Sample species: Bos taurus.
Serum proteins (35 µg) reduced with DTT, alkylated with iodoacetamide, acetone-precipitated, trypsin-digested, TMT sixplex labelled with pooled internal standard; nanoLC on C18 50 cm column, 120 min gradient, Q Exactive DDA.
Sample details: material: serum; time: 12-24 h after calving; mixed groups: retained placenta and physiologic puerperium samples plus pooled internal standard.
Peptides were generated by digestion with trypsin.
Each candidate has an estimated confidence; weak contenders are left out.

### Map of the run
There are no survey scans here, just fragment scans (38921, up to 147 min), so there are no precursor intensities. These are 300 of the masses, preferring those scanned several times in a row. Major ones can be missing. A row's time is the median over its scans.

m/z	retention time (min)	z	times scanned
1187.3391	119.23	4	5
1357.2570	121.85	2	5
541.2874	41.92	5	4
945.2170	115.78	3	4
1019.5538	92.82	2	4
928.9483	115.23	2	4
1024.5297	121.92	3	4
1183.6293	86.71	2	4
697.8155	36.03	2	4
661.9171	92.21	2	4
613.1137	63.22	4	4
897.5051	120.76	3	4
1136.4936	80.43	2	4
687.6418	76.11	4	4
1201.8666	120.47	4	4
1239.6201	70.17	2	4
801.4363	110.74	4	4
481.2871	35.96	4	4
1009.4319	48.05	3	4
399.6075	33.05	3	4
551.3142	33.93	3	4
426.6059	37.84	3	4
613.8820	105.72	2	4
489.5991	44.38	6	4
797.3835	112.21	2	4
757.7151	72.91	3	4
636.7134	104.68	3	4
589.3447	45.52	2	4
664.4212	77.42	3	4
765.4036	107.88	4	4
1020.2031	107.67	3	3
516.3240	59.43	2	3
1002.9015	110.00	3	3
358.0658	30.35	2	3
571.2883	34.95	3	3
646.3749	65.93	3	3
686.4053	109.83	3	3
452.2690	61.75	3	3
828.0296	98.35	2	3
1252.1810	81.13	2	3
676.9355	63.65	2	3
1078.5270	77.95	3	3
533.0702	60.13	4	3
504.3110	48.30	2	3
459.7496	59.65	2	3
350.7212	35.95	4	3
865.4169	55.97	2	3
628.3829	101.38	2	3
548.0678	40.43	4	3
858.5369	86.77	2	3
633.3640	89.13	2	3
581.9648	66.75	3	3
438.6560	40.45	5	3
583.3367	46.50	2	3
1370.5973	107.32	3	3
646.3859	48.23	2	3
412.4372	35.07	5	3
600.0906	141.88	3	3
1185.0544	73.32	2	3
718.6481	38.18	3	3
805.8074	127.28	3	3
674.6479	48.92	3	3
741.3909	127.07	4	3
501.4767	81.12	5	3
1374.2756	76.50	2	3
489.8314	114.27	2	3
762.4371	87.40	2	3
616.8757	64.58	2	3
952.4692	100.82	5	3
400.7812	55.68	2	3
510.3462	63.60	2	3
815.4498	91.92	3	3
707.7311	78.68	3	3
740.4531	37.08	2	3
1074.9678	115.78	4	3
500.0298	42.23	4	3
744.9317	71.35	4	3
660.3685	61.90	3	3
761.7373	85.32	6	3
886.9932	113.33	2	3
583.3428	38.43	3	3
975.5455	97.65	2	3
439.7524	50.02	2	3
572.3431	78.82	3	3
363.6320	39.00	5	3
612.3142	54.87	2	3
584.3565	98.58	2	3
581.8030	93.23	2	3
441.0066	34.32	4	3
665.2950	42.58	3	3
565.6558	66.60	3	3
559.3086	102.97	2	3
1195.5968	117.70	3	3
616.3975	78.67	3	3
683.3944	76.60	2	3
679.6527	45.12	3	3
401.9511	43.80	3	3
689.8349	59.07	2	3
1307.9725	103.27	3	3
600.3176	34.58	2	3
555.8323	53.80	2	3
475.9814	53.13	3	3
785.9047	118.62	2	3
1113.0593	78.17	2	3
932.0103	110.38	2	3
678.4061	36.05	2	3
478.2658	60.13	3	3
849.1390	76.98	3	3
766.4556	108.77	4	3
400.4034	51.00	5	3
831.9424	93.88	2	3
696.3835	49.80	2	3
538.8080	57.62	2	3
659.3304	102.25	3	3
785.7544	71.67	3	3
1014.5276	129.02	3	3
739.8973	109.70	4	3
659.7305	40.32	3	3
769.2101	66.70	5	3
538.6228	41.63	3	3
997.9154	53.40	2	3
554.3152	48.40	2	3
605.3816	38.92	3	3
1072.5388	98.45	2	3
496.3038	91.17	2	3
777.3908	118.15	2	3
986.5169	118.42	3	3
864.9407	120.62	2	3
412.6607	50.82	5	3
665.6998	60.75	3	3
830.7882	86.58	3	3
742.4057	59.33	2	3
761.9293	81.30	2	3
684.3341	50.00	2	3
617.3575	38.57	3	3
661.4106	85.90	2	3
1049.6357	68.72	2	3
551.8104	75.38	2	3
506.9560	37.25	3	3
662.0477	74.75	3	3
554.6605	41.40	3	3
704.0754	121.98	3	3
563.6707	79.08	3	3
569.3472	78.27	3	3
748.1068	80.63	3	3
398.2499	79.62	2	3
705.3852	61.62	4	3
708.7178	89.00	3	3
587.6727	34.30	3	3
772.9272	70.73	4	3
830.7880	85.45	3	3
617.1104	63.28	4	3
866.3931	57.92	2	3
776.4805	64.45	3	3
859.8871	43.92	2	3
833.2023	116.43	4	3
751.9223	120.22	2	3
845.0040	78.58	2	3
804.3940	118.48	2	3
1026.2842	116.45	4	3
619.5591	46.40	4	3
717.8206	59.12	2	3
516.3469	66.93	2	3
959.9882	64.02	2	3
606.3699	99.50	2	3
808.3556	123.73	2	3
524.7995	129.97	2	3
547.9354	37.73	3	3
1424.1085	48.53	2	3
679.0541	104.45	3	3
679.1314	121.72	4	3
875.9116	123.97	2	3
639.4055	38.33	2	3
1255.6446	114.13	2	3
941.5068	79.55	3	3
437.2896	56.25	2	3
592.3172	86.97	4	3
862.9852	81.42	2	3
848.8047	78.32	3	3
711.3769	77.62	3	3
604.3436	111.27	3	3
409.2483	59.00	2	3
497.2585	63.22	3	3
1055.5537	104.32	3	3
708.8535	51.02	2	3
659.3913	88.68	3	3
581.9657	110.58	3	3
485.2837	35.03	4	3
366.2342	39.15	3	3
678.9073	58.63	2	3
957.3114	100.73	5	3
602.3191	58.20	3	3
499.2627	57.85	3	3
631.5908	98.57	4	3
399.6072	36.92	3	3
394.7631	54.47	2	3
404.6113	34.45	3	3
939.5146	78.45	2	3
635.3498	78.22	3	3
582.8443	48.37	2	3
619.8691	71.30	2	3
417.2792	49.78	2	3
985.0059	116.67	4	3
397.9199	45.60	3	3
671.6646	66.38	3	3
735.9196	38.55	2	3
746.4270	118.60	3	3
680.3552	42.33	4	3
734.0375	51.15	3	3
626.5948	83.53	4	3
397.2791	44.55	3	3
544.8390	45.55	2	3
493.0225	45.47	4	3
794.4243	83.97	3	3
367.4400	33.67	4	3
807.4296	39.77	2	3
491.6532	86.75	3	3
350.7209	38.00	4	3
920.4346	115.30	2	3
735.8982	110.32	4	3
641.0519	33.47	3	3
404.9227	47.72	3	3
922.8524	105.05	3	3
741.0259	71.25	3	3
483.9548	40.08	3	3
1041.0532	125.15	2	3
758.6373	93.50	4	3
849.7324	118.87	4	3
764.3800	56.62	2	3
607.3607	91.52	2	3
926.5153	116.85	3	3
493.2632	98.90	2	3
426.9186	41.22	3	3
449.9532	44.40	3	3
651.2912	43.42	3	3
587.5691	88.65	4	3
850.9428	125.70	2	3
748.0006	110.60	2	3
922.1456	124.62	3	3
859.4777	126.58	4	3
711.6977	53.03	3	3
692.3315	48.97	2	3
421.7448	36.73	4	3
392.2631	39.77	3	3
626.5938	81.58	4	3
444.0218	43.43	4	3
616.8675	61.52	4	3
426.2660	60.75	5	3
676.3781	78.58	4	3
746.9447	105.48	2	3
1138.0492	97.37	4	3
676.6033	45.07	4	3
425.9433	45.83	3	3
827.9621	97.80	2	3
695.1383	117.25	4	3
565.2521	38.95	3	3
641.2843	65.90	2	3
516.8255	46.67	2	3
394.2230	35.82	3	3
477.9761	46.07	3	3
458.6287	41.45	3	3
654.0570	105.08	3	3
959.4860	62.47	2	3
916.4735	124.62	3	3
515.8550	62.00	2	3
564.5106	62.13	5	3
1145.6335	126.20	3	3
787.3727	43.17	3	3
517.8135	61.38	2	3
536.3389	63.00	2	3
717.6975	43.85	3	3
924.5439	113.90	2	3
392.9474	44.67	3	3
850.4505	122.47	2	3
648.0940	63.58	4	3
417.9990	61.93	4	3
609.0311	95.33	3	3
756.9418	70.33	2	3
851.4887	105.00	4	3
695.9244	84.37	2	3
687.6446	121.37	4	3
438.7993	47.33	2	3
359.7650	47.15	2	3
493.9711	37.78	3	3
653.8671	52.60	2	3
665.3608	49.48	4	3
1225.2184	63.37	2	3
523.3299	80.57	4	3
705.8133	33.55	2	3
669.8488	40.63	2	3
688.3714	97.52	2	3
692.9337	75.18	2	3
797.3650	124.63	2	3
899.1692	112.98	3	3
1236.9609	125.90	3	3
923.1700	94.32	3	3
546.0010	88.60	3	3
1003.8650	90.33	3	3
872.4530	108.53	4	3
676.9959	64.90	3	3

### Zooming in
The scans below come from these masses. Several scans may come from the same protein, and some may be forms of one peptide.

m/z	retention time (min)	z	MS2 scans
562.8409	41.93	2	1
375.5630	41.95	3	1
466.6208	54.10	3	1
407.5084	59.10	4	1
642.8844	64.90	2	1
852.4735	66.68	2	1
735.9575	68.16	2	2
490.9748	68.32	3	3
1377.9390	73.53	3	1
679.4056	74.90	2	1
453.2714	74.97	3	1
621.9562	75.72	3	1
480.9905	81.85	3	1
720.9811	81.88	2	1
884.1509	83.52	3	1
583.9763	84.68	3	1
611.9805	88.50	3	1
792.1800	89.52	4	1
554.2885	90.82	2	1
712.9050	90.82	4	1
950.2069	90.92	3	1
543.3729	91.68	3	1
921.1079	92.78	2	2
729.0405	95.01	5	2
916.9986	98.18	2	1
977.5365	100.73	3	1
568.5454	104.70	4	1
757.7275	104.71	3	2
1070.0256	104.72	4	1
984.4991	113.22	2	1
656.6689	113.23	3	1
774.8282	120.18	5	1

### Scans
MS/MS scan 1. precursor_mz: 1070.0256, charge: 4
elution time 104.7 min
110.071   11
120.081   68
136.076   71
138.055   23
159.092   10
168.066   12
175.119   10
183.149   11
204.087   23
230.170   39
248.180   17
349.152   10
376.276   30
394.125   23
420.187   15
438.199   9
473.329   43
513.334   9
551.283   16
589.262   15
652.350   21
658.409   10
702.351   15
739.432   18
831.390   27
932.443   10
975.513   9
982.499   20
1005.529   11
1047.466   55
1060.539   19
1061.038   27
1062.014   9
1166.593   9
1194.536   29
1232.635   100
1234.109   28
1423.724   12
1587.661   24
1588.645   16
First choice: [+229.1629]-EDDLETDFYDDLIPLEDNK[+229.1629]DQEALGSGLATSSFR [40%]
Peak assignments:
  120.081 imm F
  136.076 imm Y
  175.119 y1
  230.170 cleaved tag
  394.125 int. YDD
  589.262 b3
  702.351 b4
  831.390 b5
  932.443 b6
  982.499 y10
  1005.529 y17^2
  1047.466 b7
  1166.593 y12
  1194.536 b8
  1232.635 y21^2
  1423.724 y14
  1587.661 b11

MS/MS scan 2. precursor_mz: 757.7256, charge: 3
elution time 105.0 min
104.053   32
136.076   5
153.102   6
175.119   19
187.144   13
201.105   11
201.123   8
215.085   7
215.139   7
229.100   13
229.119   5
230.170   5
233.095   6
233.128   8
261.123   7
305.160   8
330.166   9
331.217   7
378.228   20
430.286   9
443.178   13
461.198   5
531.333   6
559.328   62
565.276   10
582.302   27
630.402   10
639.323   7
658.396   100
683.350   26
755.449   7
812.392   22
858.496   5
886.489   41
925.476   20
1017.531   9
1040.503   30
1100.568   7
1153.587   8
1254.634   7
First choice: [+229.1629]-TVEVPMMTLDLETPYFR [99%]
Protein: Serpin A3-1 (SERPINA3-1, Q9TTE1) (or a close relative)
Peak assignments:
  104.053 imm M
  136.076 imm Y
  175.119 y1
  187.144 int. TL-CO
  201.105 int. PM-CO
  201.123 int. VE-CO
  215.085 int. MT-H2O
  215.139 int. TL
  229.100 int. PM
  229.119 int. VE
  230.170 cleaved tag
  233.095 int. MT
  233.128 int. PY-CO
  261.123 int. PY
  305.160 y2-NH3
  330.166 int. TLD
  331.217 b1
  430.286 b2
  531.333 a3
  559.328 b3
  565.276 y4-NH3
  582.302 y4
  630.402 a4
  658.396 b4
  683.350 y5
  755.449 b5
  812.392 y6
  858.496 a6
  886.489 b6
  925.476 y7
  1017.531 b7
  1040.503 y8
  1100.568 b8-H2O
  1153.587 y9
  1254.634 y10

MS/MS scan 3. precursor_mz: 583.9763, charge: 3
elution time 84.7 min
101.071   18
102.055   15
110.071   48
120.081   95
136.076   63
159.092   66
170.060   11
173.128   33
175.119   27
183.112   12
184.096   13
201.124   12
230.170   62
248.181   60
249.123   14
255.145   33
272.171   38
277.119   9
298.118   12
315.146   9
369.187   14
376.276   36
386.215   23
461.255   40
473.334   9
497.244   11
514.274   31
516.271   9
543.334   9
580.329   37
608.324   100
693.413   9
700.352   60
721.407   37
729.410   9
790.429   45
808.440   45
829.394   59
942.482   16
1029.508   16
First choice: [+229.1629]-SSGFLSIEWQNPR [99%]
Protein: Complement C4 (C4, P01030)
Peak assignments:
  101.071 imm Q
  102.055 imm E
  120.081 imm F
  159.092 imm W
  173.128 int. LS-CO
  175.119 y1
  183.112 int. LS-H2O
  201.124 int. LS
  230.170 cleaved tag
  255.145 y2-NH3
  272.171 y2
  315.146 int. WQ
  369.187 y3-NH3
  386.215 y3
  461.255 b3
  497.244 y4-NH3
  514.274 y4
  580.329 a4
  608.324 b4
  693.413 a5
  700.352 y5
  721.407 b5
  790.429 b6-H2O
  808.440 b6
  829.394 y6
  942.482 y7
  1029.508 y8

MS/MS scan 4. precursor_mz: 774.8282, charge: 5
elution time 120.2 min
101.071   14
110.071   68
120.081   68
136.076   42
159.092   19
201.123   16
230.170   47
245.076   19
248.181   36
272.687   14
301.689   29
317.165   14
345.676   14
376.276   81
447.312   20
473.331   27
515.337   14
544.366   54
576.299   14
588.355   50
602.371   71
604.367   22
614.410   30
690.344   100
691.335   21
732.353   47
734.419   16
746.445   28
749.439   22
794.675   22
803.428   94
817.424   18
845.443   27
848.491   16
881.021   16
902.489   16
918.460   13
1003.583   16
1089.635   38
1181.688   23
First choice: [+229.1629]-SMQGGLVGSDETVALTAFVVIALH[+15.9949]HGLAVFPEK[+229.1629] with an M+2 precursor [45%]; [+229.1629]-SMQGGLVGSDETVALTAFVVIALHH[+15.9949]GLAVFPEK[+229.1629] with an M+2 precursor [45%]
Localization is not certain.
Protein: a variant or close relative of Complement C4 (C4, P01030)
Peak assignments for the first candidate:
  101.071 imm Q
  110.071 imm H
  120.081 imm F
  201.123 int. TV
  230.170 cleaved tag
  245.076 int. DE
  301.689 y3^2
  376.276 y1
  576.299 b3
  602.371 y3
  690.344 b5
  749.439 y4
  803.428 b6
  902.489 b7

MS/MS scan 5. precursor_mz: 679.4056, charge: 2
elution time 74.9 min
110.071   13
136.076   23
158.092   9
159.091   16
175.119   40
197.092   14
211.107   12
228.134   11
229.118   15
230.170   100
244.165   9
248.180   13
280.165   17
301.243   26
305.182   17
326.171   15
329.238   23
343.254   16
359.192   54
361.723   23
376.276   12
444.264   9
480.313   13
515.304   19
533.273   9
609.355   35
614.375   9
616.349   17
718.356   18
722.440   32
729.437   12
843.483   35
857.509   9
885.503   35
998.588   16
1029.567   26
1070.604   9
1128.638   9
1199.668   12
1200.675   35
First choice: [+229.1629]-VGETLNLNLR [99%]
Protein: a variant or close relative of Complement C4 (C4, P01030)
Peak assignments:
  158.092 y1-NH3
  175.119 y1
  230.170 cleaved tag
  301.243 a1
  329.238 b1
  515.304 b3
  616.349 b4
  729.437 b5
  843.483 b6
  1029.567 y9
  1070.604 b8

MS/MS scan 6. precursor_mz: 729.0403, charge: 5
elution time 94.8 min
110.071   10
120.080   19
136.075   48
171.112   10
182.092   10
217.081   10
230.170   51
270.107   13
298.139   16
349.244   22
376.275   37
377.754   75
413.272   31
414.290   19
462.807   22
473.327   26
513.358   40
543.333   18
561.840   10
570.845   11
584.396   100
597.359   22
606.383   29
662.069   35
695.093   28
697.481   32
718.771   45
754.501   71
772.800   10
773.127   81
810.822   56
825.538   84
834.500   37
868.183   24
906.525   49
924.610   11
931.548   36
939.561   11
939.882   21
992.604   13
First choice: [+229.1629]-ALVALGAVDTALYAVGGK[+229.1629]SHK[+229.1629]PLDMVK[+229.1629] [99%]
Protein: Complement C4 (C4, P01030)
Peak assignments:
  110.071 imm H
  136.075 imm Y
  171.112 int. VA
  217.081 int. DT
  230.170 cleaved tag
  376.275 y1
  414.290 b2
  513.358 b3
  584.396 b4
  606.383 y3
  662.069 y12^3
  695.093 y13^3
  697.481 b5
  718.771 y14^3
  754.501 b6
  773.127 y15^3
  810.822 y16^3
  825.538 b7
  834.500 y5
  868.183 y18^3
  906.525 y19^3
  924.610 b8
  931.548 y6
  992.604 y12^2

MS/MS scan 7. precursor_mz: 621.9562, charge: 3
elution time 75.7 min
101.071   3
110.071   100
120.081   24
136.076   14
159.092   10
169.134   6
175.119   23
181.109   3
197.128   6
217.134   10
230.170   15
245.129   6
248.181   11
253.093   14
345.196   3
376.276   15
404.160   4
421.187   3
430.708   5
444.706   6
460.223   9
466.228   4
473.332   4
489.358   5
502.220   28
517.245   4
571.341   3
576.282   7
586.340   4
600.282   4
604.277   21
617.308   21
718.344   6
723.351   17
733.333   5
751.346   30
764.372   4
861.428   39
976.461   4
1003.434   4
First choice: [+229.1629]-DDGSFHDPFPVMDR [99%]
Protein: a variant or close relative of Complement C4 (C4, P01030)
Peak assignments:
  110.071 imm H
  120.081 imm F
  169.134 int. PV-CO
  175.119 y1
  197.128 int. PV
  217.134 int. PF-CO
  230.170 cleaved tag
  245.129 int. PF
  253.093 int. HD
  345.196 b1
  404.160 y3-NH3
  421.187 y3
  444.706 b6^2
  460.223 b2
  502.220 b7^2
  517.245 b3
  576.282 a4
  600.282 y5-NH3
  604.277 b4
  617.308 y5
  723.351 a5
  733.333 b5-H2O
  751.346 b5
  764.372 y6
  861.428 y7
  976.461 y8
  1003.434 b7

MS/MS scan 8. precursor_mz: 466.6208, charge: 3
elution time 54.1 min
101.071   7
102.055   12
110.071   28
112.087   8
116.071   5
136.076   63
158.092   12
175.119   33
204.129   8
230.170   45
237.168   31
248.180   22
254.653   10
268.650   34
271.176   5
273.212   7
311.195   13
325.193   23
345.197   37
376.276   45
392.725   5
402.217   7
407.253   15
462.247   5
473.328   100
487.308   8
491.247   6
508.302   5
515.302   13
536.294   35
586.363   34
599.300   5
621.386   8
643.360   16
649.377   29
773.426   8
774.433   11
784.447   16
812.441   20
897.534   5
First choice: RIHELYLPK[+229.1629] [99%]
Protein: Serpin A3-1 (SERPINA3-1, Q9TTE1) (or a close relative)
Peak assignments:
  102.055 imm E
  110.071 imm H
  112.087 imm R-NH3
  136.076 imm Y
  204.129 b3^2
  230.170 cleaved tag
  237.168 y2^2
  268.650 b4^2
  325.193 b5^2
  376.276 y1
  407.253 b3
  473.328 y2
  508.302 a4
  536.294 b4
  621.386 a5
  649.377 b5
  784.447 a6
  812.441 b6

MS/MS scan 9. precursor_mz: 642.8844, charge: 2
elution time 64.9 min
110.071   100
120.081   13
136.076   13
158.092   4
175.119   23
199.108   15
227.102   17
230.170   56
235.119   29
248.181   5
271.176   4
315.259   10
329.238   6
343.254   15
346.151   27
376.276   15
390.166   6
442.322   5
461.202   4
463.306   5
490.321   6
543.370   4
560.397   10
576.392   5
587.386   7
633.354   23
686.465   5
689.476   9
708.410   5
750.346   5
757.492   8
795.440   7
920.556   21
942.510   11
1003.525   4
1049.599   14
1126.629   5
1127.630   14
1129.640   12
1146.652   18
First choice: [+229.1629]-LFSGSTSK[+229.1629] [99%]
Protein: Complement C4 (C4, P01030)
Peak assignments:
  120.081 imm F
  230.170 cleaved tag
  315.259 a1
  343.254 b1
  376.276 y1
  463.306 y2
  490.321 b2
  708.410 y5
  795.440 y6
  942.510 y7

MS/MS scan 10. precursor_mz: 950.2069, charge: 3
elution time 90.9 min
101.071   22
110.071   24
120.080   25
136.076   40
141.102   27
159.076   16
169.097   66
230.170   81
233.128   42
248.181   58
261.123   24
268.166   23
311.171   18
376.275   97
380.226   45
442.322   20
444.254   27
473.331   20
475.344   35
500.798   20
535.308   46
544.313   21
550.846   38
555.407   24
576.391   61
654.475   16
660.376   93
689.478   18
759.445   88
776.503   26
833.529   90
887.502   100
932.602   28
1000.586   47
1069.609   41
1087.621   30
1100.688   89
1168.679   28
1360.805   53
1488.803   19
First choice: [+229.1629]-TISEVQLSVSAGSPYPAVGSLTVK[+229.1629] [99%]
Protein: Complement C4 (C4, P01030)
Peak assignments:
  101.071 imm Q
  136.076 imm Y
  141.102 int. PA-CO
  159.076 int. SA
  169.097 int. PA
  230.170 cleaved tag
  233.128 int. PY-CO
  261.123 int. PY
  268.166 int. PAV
  376.275 y1
  475.344 y2
  550.846 y9^2
  576.391 y3
  660.376 b4
  689.478 y4
  759.445 b5
  776.503 y5
  833.529 y6
  887.502 b6
  932.602 y7
  1000.586 b7
  1069.609 b8-H2O
  1087.621 b8
  1100.688 y9
  1168.679 b9-H2O
  1360.805 y11
  1488.803 b13

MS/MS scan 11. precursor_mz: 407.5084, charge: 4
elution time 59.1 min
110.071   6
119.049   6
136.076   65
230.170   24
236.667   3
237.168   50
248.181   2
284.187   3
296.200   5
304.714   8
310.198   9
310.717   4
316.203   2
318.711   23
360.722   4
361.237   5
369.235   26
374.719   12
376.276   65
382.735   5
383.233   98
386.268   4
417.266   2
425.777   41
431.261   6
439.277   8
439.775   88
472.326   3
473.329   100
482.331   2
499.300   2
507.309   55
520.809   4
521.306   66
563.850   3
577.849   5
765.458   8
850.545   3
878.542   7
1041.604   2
Compared with scan 8, the neutral mass is about 229.16 Da heavier. The peaks in common include that scan's y1, y2 and y2^2. Moved by the same mass, divided by the ion's charge: scan 8's b3^2 to 318.711, b4 to 765.458, b4^2 to 383.233, b5 to 878.542, b5^2 to 439.775.
First choice: [+229.1629]-RIHELYLPK[+229.1629] [99%]
Protein: Serpin A3-1 (SERPINA3-1, Q9TTE1) (or a close relative)
Peak assignments:
  110.071 imm H
  136.076 imm Y
  230.170 cleaved tag
  237.168 y2^2
  310.198 b3-NH3^2
  318.711 b3^2
  374.719 b4-NH3^2
  376.276 y1
  383.233 b4^2
  386.268 b1
  431.261 b5-NH3^2
  439.775 b5^2
  473.329 y2
  482.331 b2-NH3
  521.306 b6^2
  577.849 b7^2
  765.458 b4
  850.545 a5
  878.542 b5
  1041.604 b6

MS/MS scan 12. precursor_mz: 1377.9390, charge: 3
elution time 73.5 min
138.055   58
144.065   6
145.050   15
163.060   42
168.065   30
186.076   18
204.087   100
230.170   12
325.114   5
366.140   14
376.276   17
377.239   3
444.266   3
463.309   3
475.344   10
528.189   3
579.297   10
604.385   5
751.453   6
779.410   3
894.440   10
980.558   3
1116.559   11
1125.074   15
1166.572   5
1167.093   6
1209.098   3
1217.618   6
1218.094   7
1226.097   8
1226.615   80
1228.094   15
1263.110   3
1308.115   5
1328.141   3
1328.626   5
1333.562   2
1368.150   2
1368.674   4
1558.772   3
First choice: [+229.1629]-FSDSLDSNSSTQFEVK[+229.1629] plus an N-glycan near 1882 Da; its composition is open, taking the precursor as the M+1 isotope peak [90%]
Protein: Complement C4 (C4, P01030)
Peak assignments:
  138.055 oxonium HexNAc fragment
  144.065 oxonium HexNAc fragment
  168.065 oxonium HexNAc-2H2O
  186.076 oxonium HexNAc-H2O
  204.087 oxonium HexNAc
  230.170 cleaved tag
  366.140 oxonium HexHexNAc
  376.276 y1
  377.239 b1
  475.344 y2
  528.189 oxonium Hex2HexNAc
  579.297 b3
  604.385 y3
  751.453 y4
  779.410 b5
  894.440 b6
  980.558 y6
  1125.074 Y0^2
  1226.615 Y1^2
  1328.141 Y2^2

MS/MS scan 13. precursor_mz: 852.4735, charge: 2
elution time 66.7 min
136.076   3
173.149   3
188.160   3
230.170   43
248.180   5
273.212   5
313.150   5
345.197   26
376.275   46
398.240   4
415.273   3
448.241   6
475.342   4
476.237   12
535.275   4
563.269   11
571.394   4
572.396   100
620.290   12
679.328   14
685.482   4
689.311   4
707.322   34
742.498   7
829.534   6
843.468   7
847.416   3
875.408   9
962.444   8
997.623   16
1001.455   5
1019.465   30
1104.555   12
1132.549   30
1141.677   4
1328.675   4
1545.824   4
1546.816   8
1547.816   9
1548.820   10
First choice: [+229.1629]-DMSGSPASGIPVK[+229.1629] [99%]
Protein: a variant or close relative of Complement C4 (C4, P01030)
Peak assignments:
  230.170 cleaved tag
  313.150 int. GSPA
  345.197 b1
  376.275 y1
  415.273 y6^2
  448.241 a2
  475.342 y2
  476.237 b2
  535.275 a3
  563.269 b3
  572.396 y3
  620.290 b4
  679.328 a5
  685.482 y4
  689.311 b5-H2O
  707.322 b5
  742.498 y5
  829.534 y6
  843.468 p-H2O^2
  847.416 a7
  875.408 b7
  962.444 b8
  997.623 y8
  1001.455 b9-H2O
  1019.465 b9
  1104.555 a10
  1132.549 b10
  1141.677 y10
  1328.675 b12

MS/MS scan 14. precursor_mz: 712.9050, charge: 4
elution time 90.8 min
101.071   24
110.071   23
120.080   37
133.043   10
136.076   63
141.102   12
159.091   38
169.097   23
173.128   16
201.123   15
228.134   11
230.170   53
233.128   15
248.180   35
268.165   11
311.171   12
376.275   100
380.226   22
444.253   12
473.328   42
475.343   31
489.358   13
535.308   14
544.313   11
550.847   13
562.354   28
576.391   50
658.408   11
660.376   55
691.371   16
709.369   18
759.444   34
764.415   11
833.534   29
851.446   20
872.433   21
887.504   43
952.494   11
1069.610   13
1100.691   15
The same neutral mass as scan 10, at another charge and at about the same time. The peaks in common include scan 10's b5, b6, y1, y2, y3, y6, y9 and y9^2.
First choice: [+229.1629]-TISEVQLSVSAGSPYPAVGSLTVK[+229.1629] [90%]
Protein: Complement C4 (C4, P01030)
Peak assignments:
  101.071 imm Q
  136.076 imm Y
  141.102 int. PA-CO
  169.097 int. PA
  173.128 int. IS-CO
  201.123 int. IS
  228.134 int. VQ
  230.170 cleaved tag
  268.165 int. PAV
  376.275 y1
  475.343 y2
  550.847 y9^2
  576.391 y3
  660.376 b4
  759.444 b5
  833.534 y6
  887.504 b6
  1069.610 b8-H2O
  1100.691 y9

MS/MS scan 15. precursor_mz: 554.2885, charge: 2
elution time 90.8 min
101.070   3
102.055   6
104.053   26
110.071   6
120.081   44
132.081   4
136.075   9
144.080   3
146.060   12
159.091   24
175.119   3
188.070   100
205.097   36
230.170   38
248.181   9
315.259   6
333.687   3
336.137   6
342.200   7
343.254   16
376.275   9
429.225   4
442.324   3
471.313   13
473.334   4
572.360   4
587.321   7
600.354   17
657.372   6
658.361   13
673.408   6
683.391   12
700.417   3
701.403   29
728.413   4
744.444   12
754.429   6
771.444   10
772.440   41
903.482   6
First choice: [+229.1629]-LQETAMW [99%]
Protein: a variant or close relative of Complement C4 (C4, P01030)
Peak assignments:
  101.070 imm Q
  102.055 imm E
  104.053 imm M
  159.091 imm W
  205.097 y1
  230.170 cleaved tag
  315.259 a1
  336.137 y2
  343.254 b1
  471.313 b2
  572.360 a3
  600.354 b3
  673.408 a4
  683.391 b4-H2O
  701.403 b4
  744.444 a5
  754.429 b5-H2O
  772.440 b5
  903.482 b6

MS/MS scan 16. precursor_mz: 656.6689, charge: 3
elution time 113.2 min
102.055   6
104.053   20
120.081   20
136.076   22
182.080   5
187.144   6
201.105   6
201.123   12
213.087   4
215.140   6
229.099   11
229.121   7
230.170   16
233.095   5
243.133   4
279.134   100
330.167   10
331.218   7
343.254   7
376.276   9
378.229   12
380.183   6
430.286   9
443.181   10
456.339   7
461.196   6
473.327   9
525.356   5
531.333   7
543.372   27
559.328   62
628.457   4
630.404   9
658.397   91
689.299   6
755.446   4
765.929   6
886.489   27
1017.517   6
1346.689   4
Relative to scan 2, this peptide measures about 303.17 Da lighter. Recurring here: that scan's b1, b2, b3, b4, b5 and b6. Shifted by that mass: scan 2's y4 to 279.134 (y2 here), y5 to 380.183 (y3 here).
First choice: [+229.1629]-TVEVPMMTLDLETPY [99%]
Protein: Serpin A3-1 (SERPINA3-1, Q9TTE1) (or a close relative)
Peak assignments:
  102.055 imm E
  104.053 imm M
  136.076 imm Y
  182.080 y1
  187.144 int. TL-CO
  201.105 int. PM-CO
  215.140 int. TL
  229.099 int. PM
  230.170 cleaved tag
  233.095 int. MT
  243.133 int. LE
  279.134 y2
  330.167 int. TLD
  331.218 b1
  380.183 y3
  430.286 b2
  531.333 a3
  559.328 b3
  630.404 a4
  658.397 b4
  689.299 int. PMMTLD
  755.446 b5
  886.489 b6
  1346.689 b10

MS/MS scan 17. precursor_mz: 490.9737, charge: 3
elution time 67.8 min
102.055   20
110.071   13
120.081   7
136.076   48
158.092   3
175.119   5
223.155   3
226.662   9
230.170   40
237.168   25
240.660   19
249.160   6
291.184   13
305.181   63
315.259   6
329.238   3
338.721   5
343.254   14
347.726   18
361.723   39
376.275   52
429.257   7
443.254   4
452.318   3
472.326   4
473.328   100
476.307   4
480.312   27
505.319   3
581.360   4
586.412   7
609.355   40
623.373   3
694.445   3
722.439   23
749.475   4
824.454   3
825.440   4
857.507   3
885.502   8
Relative to scan 8, this peptide measures about 73.06 Da heavier. Recurring here: that scan's y1, y2 and y2^2. Shifted by that mass, divided by the ion's charge: scan 8's b3 to 480.312 (b2 here), b3^2 to 240.660 (b2^2 here), b4 to 609.355 (b3 here), b4^2 to 305.181 (b3^2 here), b5 to 722.439 (b4 here).
First choice: [+229.1629]-IHELYLPK[+229.1629] [99%]
Protein: Serpin A3-1 (SERPINA3-1, Q9TTE1) (or a close relative)
Peak assignments:
  102.055 imm E
  110.071 imm H
  136.076 imm Y
  230.170 cleaved tag
  237.168 y2^2
  240.660 b2^2
  305.181 b3^2
  315.259 a1
  343.254 b1
  361.723 b4^2
  376.275 y1
  443.254 b5^2
  452.318 a2
  473.328 y2
  480.312 b2
  581.360 a3
  586.412 y3
  609.355 b3
  694.445 a4
  722.439 b4
  749.475 y4
  857.507 a5
  885.502 b5

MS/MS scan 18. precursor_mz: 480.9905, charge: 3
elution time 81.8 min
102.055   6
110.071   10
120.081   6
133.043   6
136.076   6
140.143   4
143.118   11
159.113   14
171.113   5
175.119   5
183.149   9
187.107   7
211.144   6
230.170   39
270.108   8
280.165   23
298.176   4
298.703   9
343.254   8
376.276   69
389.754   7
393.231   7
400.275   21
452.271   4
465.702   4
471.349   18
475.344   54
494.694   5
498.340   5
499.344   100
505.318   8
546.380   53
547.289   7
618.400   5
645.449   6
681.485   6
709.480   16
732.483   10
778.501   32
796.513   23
First choice: [+229.1629]-IGVPLSVAVK[+229.1629] [99%]
Protein: Complement C4 (C4, P01030)
Peak assignments:
  143.118 int. VA-CO
  159.113 int. SV-CO
  171.113 int. VA
  183.149 int. PL-CO
  187.107 int. SV
  211.144 int. PL
  230.170 cleaved tag
  280.165 int. PLS-H2O
  298.176 int. PLS
  343.254 b1
  376.276 y1
  400.275 b2
  471.349 a3
  475.344 y2
  499.344 b3
  546.380 y3
  645.449 y4
  681.485 a5
  709.480 b5
  732.483 y5
  778.501 b6-H2O
  796.513 b6

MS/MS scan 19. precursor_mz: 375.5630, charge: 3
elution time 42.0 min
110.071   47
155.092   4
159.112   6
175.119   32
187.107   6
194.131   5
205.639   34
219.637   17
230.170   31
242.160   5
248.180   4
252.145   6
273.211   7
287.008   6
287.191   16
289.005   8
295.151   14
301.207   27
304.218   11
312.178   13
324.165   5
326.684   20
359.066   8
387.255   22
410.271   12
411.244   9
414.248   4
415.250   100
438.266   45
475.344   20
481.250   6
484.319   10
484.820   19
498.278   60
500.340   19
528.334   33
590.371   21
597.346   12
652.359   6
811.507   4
First choice: [+229.1629]-GQIVSVHR [99%]
Protein: Complement C4 (C4, P01030)
Peak assignments:
  110.071 imm H
  159.112 int. VS-CO
  175.119 y1
  187.107 int. VS
  230.170 cleaved tag
  287.191 b1
  295.151 y2-NH3
  312.178 y2
  324.165 int. SVH
  387.255 a2
  411.244 y3
  415.250 b2
  481.250 y4-NH3
  498.278 y4
  500.340 a3
  528.334 b3
  597.346 y5

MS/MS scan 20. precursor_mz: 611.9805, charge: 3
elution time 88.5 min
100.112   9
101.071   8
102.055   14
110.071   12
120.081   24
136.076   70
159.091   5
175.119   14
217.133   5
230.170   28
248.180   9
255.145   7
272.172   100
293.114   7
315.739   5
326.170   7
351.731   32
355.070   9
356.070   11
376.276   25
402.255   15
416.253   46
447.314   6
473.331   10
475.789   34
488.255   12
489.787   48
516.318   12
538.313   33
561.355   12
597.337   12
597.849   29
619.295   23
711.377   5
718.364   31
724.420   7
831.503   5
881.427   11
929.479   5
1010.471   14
First choice: [+229.1629]-EEMVYELNPLDPR [99%]
Protein: a variant or close relative of Complement C4 (C4, P01030)
Peak assignments:
  102.055 imm E
  136.076 imm Y
  175.119 y1
  230.170 cleaved tag
  255.145 y2-NH3
  272.172 y2
  326.170 int. PLD
  488.255 b2
  597.337 y5
  619.295 b3
  711.377 y6
  718.364 b4
  881.427 b5
  1010.471 b6

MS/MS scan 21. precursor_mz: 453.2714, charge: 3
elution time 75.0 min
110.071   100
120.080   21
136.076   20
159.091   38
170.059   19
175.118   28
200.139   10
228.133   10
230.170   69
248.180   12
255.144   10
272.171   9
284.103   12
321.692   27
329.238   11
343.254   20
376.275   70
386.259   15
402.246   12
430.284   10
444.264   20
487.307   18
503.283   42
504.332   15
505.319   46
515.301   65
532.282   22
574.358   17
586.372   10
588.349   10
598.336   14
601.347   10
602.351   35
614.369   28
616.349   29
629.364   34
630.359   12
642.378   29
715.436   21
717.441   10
Same neutral mass as scan 5, in a different charge state and at about the same time. Recurring here: scan 5's b1, b3, b4 and y1.
First choice: [+229.1629]-VGETLNLNLR [95%]
Protein: a variant or close relative of Complement C4 (C4, P01030)
Peak assignments:
  175.118 y1
  230.170 cleaved tag
  329.238 b1
  386.259 b2
  402.246 y3
  487.307 a3
  515.301 b3
  598.336 b4-H2O
  616.349 b4

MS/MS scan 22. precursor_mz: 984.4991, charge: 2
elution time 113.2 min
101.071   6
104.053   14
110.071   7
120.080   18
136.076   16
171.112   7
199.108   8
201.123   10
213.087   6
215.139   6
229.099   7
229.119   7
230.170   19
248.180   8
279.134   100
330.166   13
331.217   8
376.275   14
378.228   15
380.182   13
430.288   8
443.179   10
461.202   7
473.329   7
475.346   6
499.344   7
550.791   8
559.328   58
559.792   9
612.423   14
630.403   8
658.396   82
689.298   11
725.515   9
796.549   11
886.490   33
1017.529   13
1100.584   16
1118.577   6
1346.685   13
The same neutral mass as scan 16, in a different charge state and at about the same time. Recurring here: scan 16's b1, b2, b3, b4, b6, b10, y2 and y3.
First choice: [+229.1629]-TVEVPMMTLDLETPY [99%]
Protein: Serpin A3-1 (SERPINA3-1, Q9TTE1) (or a close relative)
Peak assignments:
  104.053 imm M
  136.076 imm Y
  171.112 int. TP-CO
  199.108 int. TP
  201.123 int. VE-CO
  215.139 int. TL
  229.099 int. PM
  229.119 int. VE
  230.170 cleaved tag
  279.134 y2
  330.166 int. TLD
  331.217 b1
  380.182 y3
  430.288 b2
  559.328 b3
  630.403 a4
  658.396 b4
  689.298 int. PMMTLD
  886.490 b6
  1017.529 b7
  1118.577 b8
  1346.685 b10

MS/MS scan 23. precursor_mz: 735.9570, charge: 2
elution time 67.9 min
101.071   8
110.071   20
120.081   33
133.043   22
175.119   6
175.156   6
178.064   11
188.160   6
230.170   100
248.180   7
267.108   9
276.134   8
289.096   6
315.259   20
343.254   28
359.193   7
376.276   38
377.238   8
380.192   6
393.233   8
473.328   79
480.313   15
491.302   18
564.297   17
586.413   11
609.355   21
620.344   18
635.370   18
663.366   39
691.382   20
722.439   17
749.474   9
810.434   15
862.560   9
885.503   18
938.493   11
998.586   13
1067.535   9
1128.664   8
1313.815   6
The same neutral mass as scan 17, at another charge and at about the same time. The peaks in common include scan 17's b2, b3, b4, b5, y1, y2, y3 and y4.
First choice: [+229.1629]-IHELYLPK[+229.1629] [99%]
Protein: Serpin A3-1 (SERPINA3-1, Q9TTE1) (or a close relative)
Peak assignments:
  110.071 imm H
  230.170 cleaved tag
  267.108 int. HE
  315.259 a1
  343.254 b1
  376.276 y1
  380.192 int. HEL
  473.328 y2
  480.313 b2
  586.413 y3
  609.355 b3
  722.439 b4
  749.474 y4
  862.560 y5
  885.503 b5
  998.586 b6
  1128.664 y7
Further peaks fit a co-eluting peptide: [+229.1629]-YNGVFQEC[+57.0215]C[+57.0215]QAEDK[+229.1629]/3 at m/z 736.02, with y2 491.302, b3 564.297, y3 620.344, b4 663.366, y4 691.382, b5 810.434, b6 938.493, b7 1067.535

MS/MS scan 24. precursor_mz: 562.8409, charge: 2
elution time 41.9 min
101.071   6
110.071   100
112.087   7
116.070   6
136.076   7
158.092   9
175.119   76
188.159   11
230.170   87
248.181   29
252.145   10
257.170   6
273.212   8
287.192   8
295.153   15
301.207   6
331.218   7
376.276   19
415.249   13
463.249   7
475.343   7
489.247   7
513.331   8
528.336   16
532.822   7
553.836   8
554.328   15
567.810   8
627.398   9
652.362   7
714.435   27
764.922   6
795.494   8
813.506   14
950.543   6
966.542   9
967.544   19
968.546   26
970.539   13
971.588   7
Same neutral mass as scan 19, at another charge and at about the same time. Shared peaks include scan 19's b1, b2, b3 and y1.
First choice: [+229.1629]-GQIVSVHR [99%]
Protein: Complement C4 (C4, P01030)
Peak assignments:
  101.071 imm Q
  110.071 imm H
  112.087 imm R-NH3
  158.092 y1-NH3
  175.119 y1
  230.170 cleaved tag
  287.192 b1
  295.153 y2-NH3
  415.249 b2
  528.336 b3
  553.836 p-H2O^2
  554.328 p-NH3^2
  627.398 b4
  714.435 b5
  795.494 b6-H2O
  813.506 b6

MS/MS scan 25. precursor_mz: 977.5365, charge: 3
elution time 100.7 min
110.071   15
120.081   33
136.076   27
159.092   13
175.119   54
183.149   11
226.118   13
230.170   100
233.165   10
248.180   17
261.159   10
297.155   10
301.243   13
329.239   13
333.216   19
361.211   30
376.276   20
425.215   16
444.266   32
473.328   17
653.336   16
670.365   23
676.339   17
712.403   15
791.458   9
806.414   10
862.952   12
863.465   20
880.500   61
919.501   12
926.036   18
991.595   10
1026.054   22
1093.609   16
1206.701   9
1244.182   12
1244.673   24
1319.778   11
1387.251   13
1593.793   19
First choice: [+229.1629]-VDFSLSSDRDFILLNVPIPQAQAR [90%]
Protein: Complement C4 (C4, P01030)
Peak assignments:
  120.081 imm F
  175.119 y1
  226.118 int. PQ
  230.170 cleaved tag
  233.165 int. FI-CO
  261.159 int. FI
  297.155 int. PQA
  301.243 a1
  329.239 b1
  425.215 int. PQAQ
  444.266 b2
  653.336 y6-NH3
  670.365 y6
  676.339 b10^2
  791.458 b5
  806.414 b12^2
  862.952 b13^2
  863.465 y8-NH3
  880.500 y8
  919.501 b14^2
  926.036 y16^2
  1026.054 b16^2
  1093.609 y10
  1206.701 y11
  1244.182 y22^2
  1244.673 y22^2 iso1
  1319.778 y12

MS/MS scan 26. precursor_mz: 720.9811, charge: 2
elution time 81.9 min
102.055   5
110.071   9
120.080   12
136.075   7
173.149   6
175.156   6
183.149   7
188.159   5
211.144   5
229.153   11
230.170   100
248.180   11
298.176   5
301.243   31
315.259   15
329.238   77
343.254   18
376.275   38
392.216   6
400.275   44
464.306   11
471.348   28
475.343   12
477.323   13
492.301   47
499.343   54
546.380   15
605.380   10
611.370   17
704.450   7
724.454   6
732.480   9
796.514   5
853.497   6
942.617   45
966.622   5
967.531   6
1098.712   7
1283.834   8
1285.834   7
The same neutral mass as scan 18, at another charge and at about the same time. Shared peaks include scan 18's b1, b2, b3, b6, y1, y2, y3 and y5.
First choice: [+229.1629]-IGVPLSVAVK[+229.1629] [99%]
Protein: Complement C4 (C4, P01030)
Peak assignments:
  183.149 int. PL-CO
  211.144 int. PL
  230.170 cleaved tag
  298.176 int. PLS
  315.259 a1
  343.254 b1
  376.275 y1
  400.275 b2
  471.348 a3
  475.343 y2
  499.343 b3
  546.380 y3
  732.480 y5
  796.514 b6
  942.617 y7
  966.622 b8
  1098.712 y9
Further peaks fit a co-eluting peptide: [+229.1629]-VPANLENVNFEVQTK[+229.1629]/3 at m/z 720.74, with y2 477.323, y3 605.380, b4 611.370, y4 704.450, b5 724.454, b6 853.497

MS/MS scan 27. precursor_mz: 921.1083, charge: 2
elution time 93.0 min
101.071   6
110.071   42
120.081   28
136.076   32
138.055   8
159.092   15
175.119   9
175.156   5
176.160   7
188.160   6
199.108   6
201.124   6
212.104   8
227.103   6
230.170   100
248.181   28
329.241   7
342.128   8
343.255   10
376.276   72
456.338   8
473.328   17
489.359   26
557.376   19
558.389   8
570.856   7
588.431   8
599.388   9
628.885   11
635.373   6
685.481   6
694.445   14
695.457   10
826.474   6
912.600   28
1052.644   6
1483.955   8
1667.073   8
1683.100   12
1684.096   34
First choice: [+229.1629]-VNRPFLIAIVLK[+229.1629] [99%]
Protein: Serpin A3-1 (SERPINA3-1, Q9TTE1)
Peak assignments:
  120.081 imm F
  230.170 cleaved tag
  329.241 b1
  376.276 y1
  489.359 y2
  570.856 b8^2
  588.431 y3
  599.388 b3
  826.474 b5-NH3
  912.600 p-NH3^2
  1052.644 b7-NH3

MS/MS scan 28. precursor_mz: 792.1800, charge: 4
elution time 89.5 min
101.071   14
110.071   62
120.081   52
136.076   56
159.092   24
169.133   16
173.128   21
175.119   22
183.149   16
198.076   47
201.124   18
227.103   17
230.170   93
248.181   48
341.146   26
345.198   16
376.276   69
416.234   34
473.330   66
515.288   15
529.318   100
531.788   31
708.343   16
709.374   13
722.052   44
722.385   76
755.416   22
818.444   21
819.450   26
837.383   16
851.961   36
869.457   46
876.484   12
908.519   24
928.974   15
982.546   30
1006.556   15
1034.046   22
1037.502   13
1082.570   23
First choice: VFALDQK[+229.1629]MRPATDILTVTVENSQGFR [60%]
Protein: Complement C4 (C4, P01030), if the peptide is right
Peak assignments:
  101.071 imm Q
  120.081 imm F
  175.119 y1
  230.170 cleaved tag
  708.343 y6
  837.383 y7
  851.961 b13^2
  1006.556 b16-H2O^2
  1037.502 y9

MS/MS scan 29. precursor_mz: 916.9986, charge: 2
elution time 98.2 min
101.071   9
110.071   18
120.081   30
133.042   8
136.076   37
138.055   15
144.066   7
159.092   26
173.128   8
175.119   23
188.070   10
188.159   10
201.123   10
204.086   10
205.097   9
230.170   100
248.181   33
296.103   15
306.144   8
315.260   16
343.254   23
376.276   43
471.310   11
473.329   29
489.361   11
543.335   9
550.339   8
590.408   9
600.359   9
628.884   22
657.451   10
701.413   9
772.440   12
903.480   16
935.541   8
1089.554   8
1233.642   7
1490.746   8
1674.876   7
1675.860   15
Relative to scan 15, the neutral mass is about 725.42 Da heavier. The peaks in common include that scan's b1, b2, b3, b4, b5 and b6.
First choice: [+229.1629]-LQETAMWLLSQQR [99%]
Protein: a variant or close relative of Complement C4 (C4, P01030)
Peak assignments:
  101.071 imm Q
  159.092 imm W
  175.119 y1
  230.170 cleaved tag
  315.260 a1
  343.254 b1
  471.310 b2
  600.359 b3
  701.413 b4
  772.440 b5
  903.480 b6
  1089.554 b7
  1233.642 y10
  1490.746 y12

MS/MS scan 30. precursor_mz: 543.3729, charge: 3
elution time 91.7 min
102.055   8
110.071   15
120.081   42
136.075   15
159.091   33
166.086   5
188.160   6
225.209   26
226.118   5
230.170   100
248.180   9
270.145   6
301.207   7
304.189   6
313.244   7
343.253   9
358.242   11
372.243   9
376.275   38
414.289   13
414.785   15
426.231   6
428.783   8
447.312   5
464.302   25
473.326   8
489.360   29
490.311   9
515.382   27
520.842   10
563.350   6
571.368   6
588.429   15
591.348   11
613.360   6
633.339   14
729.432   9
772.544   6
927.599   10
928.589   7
Compared with scan 27, the neutral mass is about 213.11 Da lighter. Shared peaks include scan 27's y1, y2 and y3. Moved by the same mass, divided by the ion's charge: scan 27's b8^2 to 464.302 (b6^2 here).
First choice: [+229.1629]-RPFLIAIVLK[+229.1629] [99%]
Protein: Serpin A3-1 (SERPINA3-1, Q9TTE1) (or a close relative)
Peak assignments:
  120.081 imm F
  230.170 cleaved tag
  372.243 b4^2
  376.275 y1
  428.783 b5^2
  464.302 b6^2
  489.360 y2
  520.842 b7^2
  588.429 y3
  613.360 b3-NH3
  772.544 y5
  927.599 b6

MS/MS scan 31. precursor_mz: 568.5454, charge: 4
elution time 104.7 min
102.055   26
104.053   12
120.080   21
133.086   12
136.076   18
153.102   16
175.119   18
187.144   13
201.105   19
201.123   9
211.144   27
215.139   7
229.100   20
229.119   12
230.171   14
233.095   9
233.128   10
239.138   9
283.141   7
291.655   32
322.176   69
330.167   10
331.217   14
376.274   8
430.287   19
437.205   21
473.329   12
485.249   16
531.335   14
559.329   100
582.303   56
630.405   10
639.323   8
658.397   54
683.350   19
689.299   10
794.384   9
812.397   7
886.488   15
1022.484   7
The same neutral mass as scan 2, in a different charge state and at about the same time. The peaks in common include that scan's b2, b3, b4, b6, y1, y4, y5 and y6.
First choice: [+229.1629]-TVEVPMMTLDLETPYFR [99%]
Protein: Serpin A3-1 (SERPINA3-1, Q9TTE1) (or a close relative)
Peak assignments:
  102.055 imm E
  104.053 imm M
  120.080 imm F
  136.076 imm Y
  175.119 y1
  187.144 int. TL-CO
  201.105 int. PM-CO
  201.123 int. VE-CO
  215.139 int. TL
  229.100 int. PM
  229.119 int. VE
  230.171 cleaved tag
  233.095 int. MT
  283.141 y4-NH3^2
  291.655 y4^2
  330.167 int. TLD
  331.217 b1
  430.287 b2
  485.249 y3
  531.335 a3
  559.329 b3
  582.303 y4
  630.405 a4
  658.397 b4
  683.350 y5
  689.299 int. PMMTLD
  794.384 y6-H2O
  812.397 y6
  886.488 b6

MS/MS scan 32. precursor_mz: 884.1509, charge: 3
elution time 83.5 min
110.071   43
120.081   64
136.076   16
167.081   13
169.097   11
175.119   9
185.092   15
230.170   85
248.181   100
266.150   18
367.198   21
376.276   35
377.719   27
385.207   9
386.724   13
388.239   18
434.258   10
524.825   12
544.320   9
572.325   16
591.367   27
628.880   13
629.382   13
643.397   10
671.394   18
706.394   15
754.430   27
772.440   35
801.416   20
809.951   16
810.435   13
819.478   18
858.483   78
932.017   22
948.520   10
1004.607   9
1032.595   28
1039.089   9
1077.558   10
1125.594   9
First choice: [+229.1629]-APEVQLM[+15.9949]VQ[+0.9840]SSWLRDSLSK[+229.1629] with an M+1 precursor [45%]; [+229.1629]-APEVQLM[+15.9949]VQSSWLRDSLSK[+229.1629] with an M+2 precursor [15%]
The extra dalton could be deamidation or an isotope peak.
Protein: a variant or close relative of Complement C4 (C4, P01030), if the peptide is right
Peak assignments for the first candidate:
  230.170 cleaved tag
  376.276 y1
  754.430 b5
  809.951 y12-NH3^2
  948.520 y14^2

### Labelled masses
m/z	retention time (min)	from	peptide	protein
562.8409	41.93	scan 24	[+229.1629]-GQIVSVHR	C4
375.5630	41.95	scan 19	[+229.1629]-GQIVSVHR	C4
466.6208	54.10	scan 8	RIHELYLPK[+229.1629]	SERPINA3-1 (or a close relative)
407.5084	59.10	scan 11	[+229.1629]-RIHELYLPK[+229.1629]	SERPINA3-1 (or a close relative)
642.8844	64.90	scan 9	[+229.1629]-LFSGSTSK[+229.1629]	C4
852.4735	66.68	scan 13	[+229.1629]-DMSGSPASGIPVK[+229.1629]	a variant or close relative of C4
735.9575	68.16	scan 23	[+229.1629]-IHELYLPK[+229.1629]	SERPINA3-1 (or a close relative)
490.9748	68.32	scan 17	[+229.1629]-IHELYLPK[+229.1629]	SERPINA3-1 (or a close relative)
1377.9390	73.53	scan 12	[+229.1629]-FSDSLDSNSSTQFEVK[+229.1629] with an N-glycan of about 1882 Da, composition not settled, taking the precursor as the M+1 isotope peak	C4
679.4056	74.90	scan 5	[+229.1629]-VGETLNLNLR	a variant or close relative of C4
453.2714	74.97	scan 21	[+229.1629]-VGETLNLNLR	a variant or close relative of C4
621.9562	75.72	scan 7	[+229.1629]-DDGSFHDPFPVMDR	a variant or close relative of C4
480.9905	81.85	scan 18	[+229.1629]-IGVPLSVAVK[+229.1629]	C4
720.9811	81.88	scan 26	[+229.1629]-IGVPLSVAVK[+229.1629]	C4
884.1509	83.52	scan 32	[+229.1629]-APEVQLM[+15.9949]VQ[+0.9840]SSWLRDSLSK[+229.1629] with an M+1 precursor (only a guess)	a variant or close relative of C4, if the peptide is right
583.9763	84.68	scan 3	[+229.1629]-SSGFLSIEWQNPR	C4
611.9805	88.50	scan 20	[+229.1629]-EEMVYELNPLDPR	a variant or close relative of C4
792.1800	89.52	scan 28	VFALDQK[+229.1629]MRPATDILTVTVENSQGFR (uncertain)	C4, if the peptide is right
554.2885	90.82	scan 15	[+229.1629]-LQETAMW	a variant or close relative of C4
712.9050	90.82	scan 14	[+229.1629]-TISEVQLSVSAGSPYPAVGSLTVK[+229.1629]	C4
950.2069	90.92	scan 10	[+229.1629]-TISEVQLSVSAGSPYPAVGSLTVK[+229.1629]	C4
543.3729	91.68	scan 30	[+229.1629]-RPFLIAIVLK[+229.1629]	SERPINA3-1 (or a close relative)
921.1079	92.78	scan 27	[+229.1629]-VNRPFLIAIVLK[+229.1629]	SERPINA3-1
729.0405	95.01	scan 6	[+229.1629]-ALVALGAVDTALYAVGGK[+229.1629]SHK[+229.1629]PLDMVK[+229.1629]	C4
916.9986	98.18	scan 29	[+229.1629]-LQETAMWLLSQQR	a variant or close relative of C4
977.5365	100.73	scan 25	[+229.1629]-VDFSLSSDRDFILLNVPIPQAQAR	C4
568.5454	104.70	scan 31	[+229.1629]-TVEVPMMTLDLETPYFR	SERPINA3-1 (or a close relative)
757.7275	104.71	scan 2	[+229.1629]-TVEVPMMTLDLETPYFR	SERPINA3-1 (or a close relative)
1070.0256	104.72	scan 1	[+229.1629]-EDDLETDFYDDLIPLEDNK[+229.1629]DQEALGSGLATSSFR (only a guess)	-
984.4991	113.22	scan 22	[+229.1629]-TVEVPMMTLDLETPY	SERPINA3-1 (or a close relative)
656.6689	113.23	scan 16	[+229.1629]-TVEVPMMTLDLETPY	SERPINA3-1 (or a close relative)
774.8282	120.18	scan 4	[+229.1629]-SMQGGLVGSDETVALTAFVVIALH[+15.9949]HGLAVFPEK[+229.1629] with an M+2 precursor (site uncertain)	a variant or close relative of C4

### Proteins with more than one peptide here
- Scans 2, 8, 11, 16, 17, 22, 23, 27, 30 and 31: 6 peptides of Serpin A3-1 (SERPINA3-1, Q9TTE1). These scans cover residues 232-248, 300-308 and 383-394 of its 411 residues. 5 of the peptides could also come from a close relative.
- Scans 3, 4, 5, 6, 7, 9, 10, 12, 13, 14, 15, 18, 19, 20, 21, 24, 25, 26 and 29: 15 peptides of Complement C4 (C4, P01030) or of its close relatives. Scans 28 and 32 may belong here too.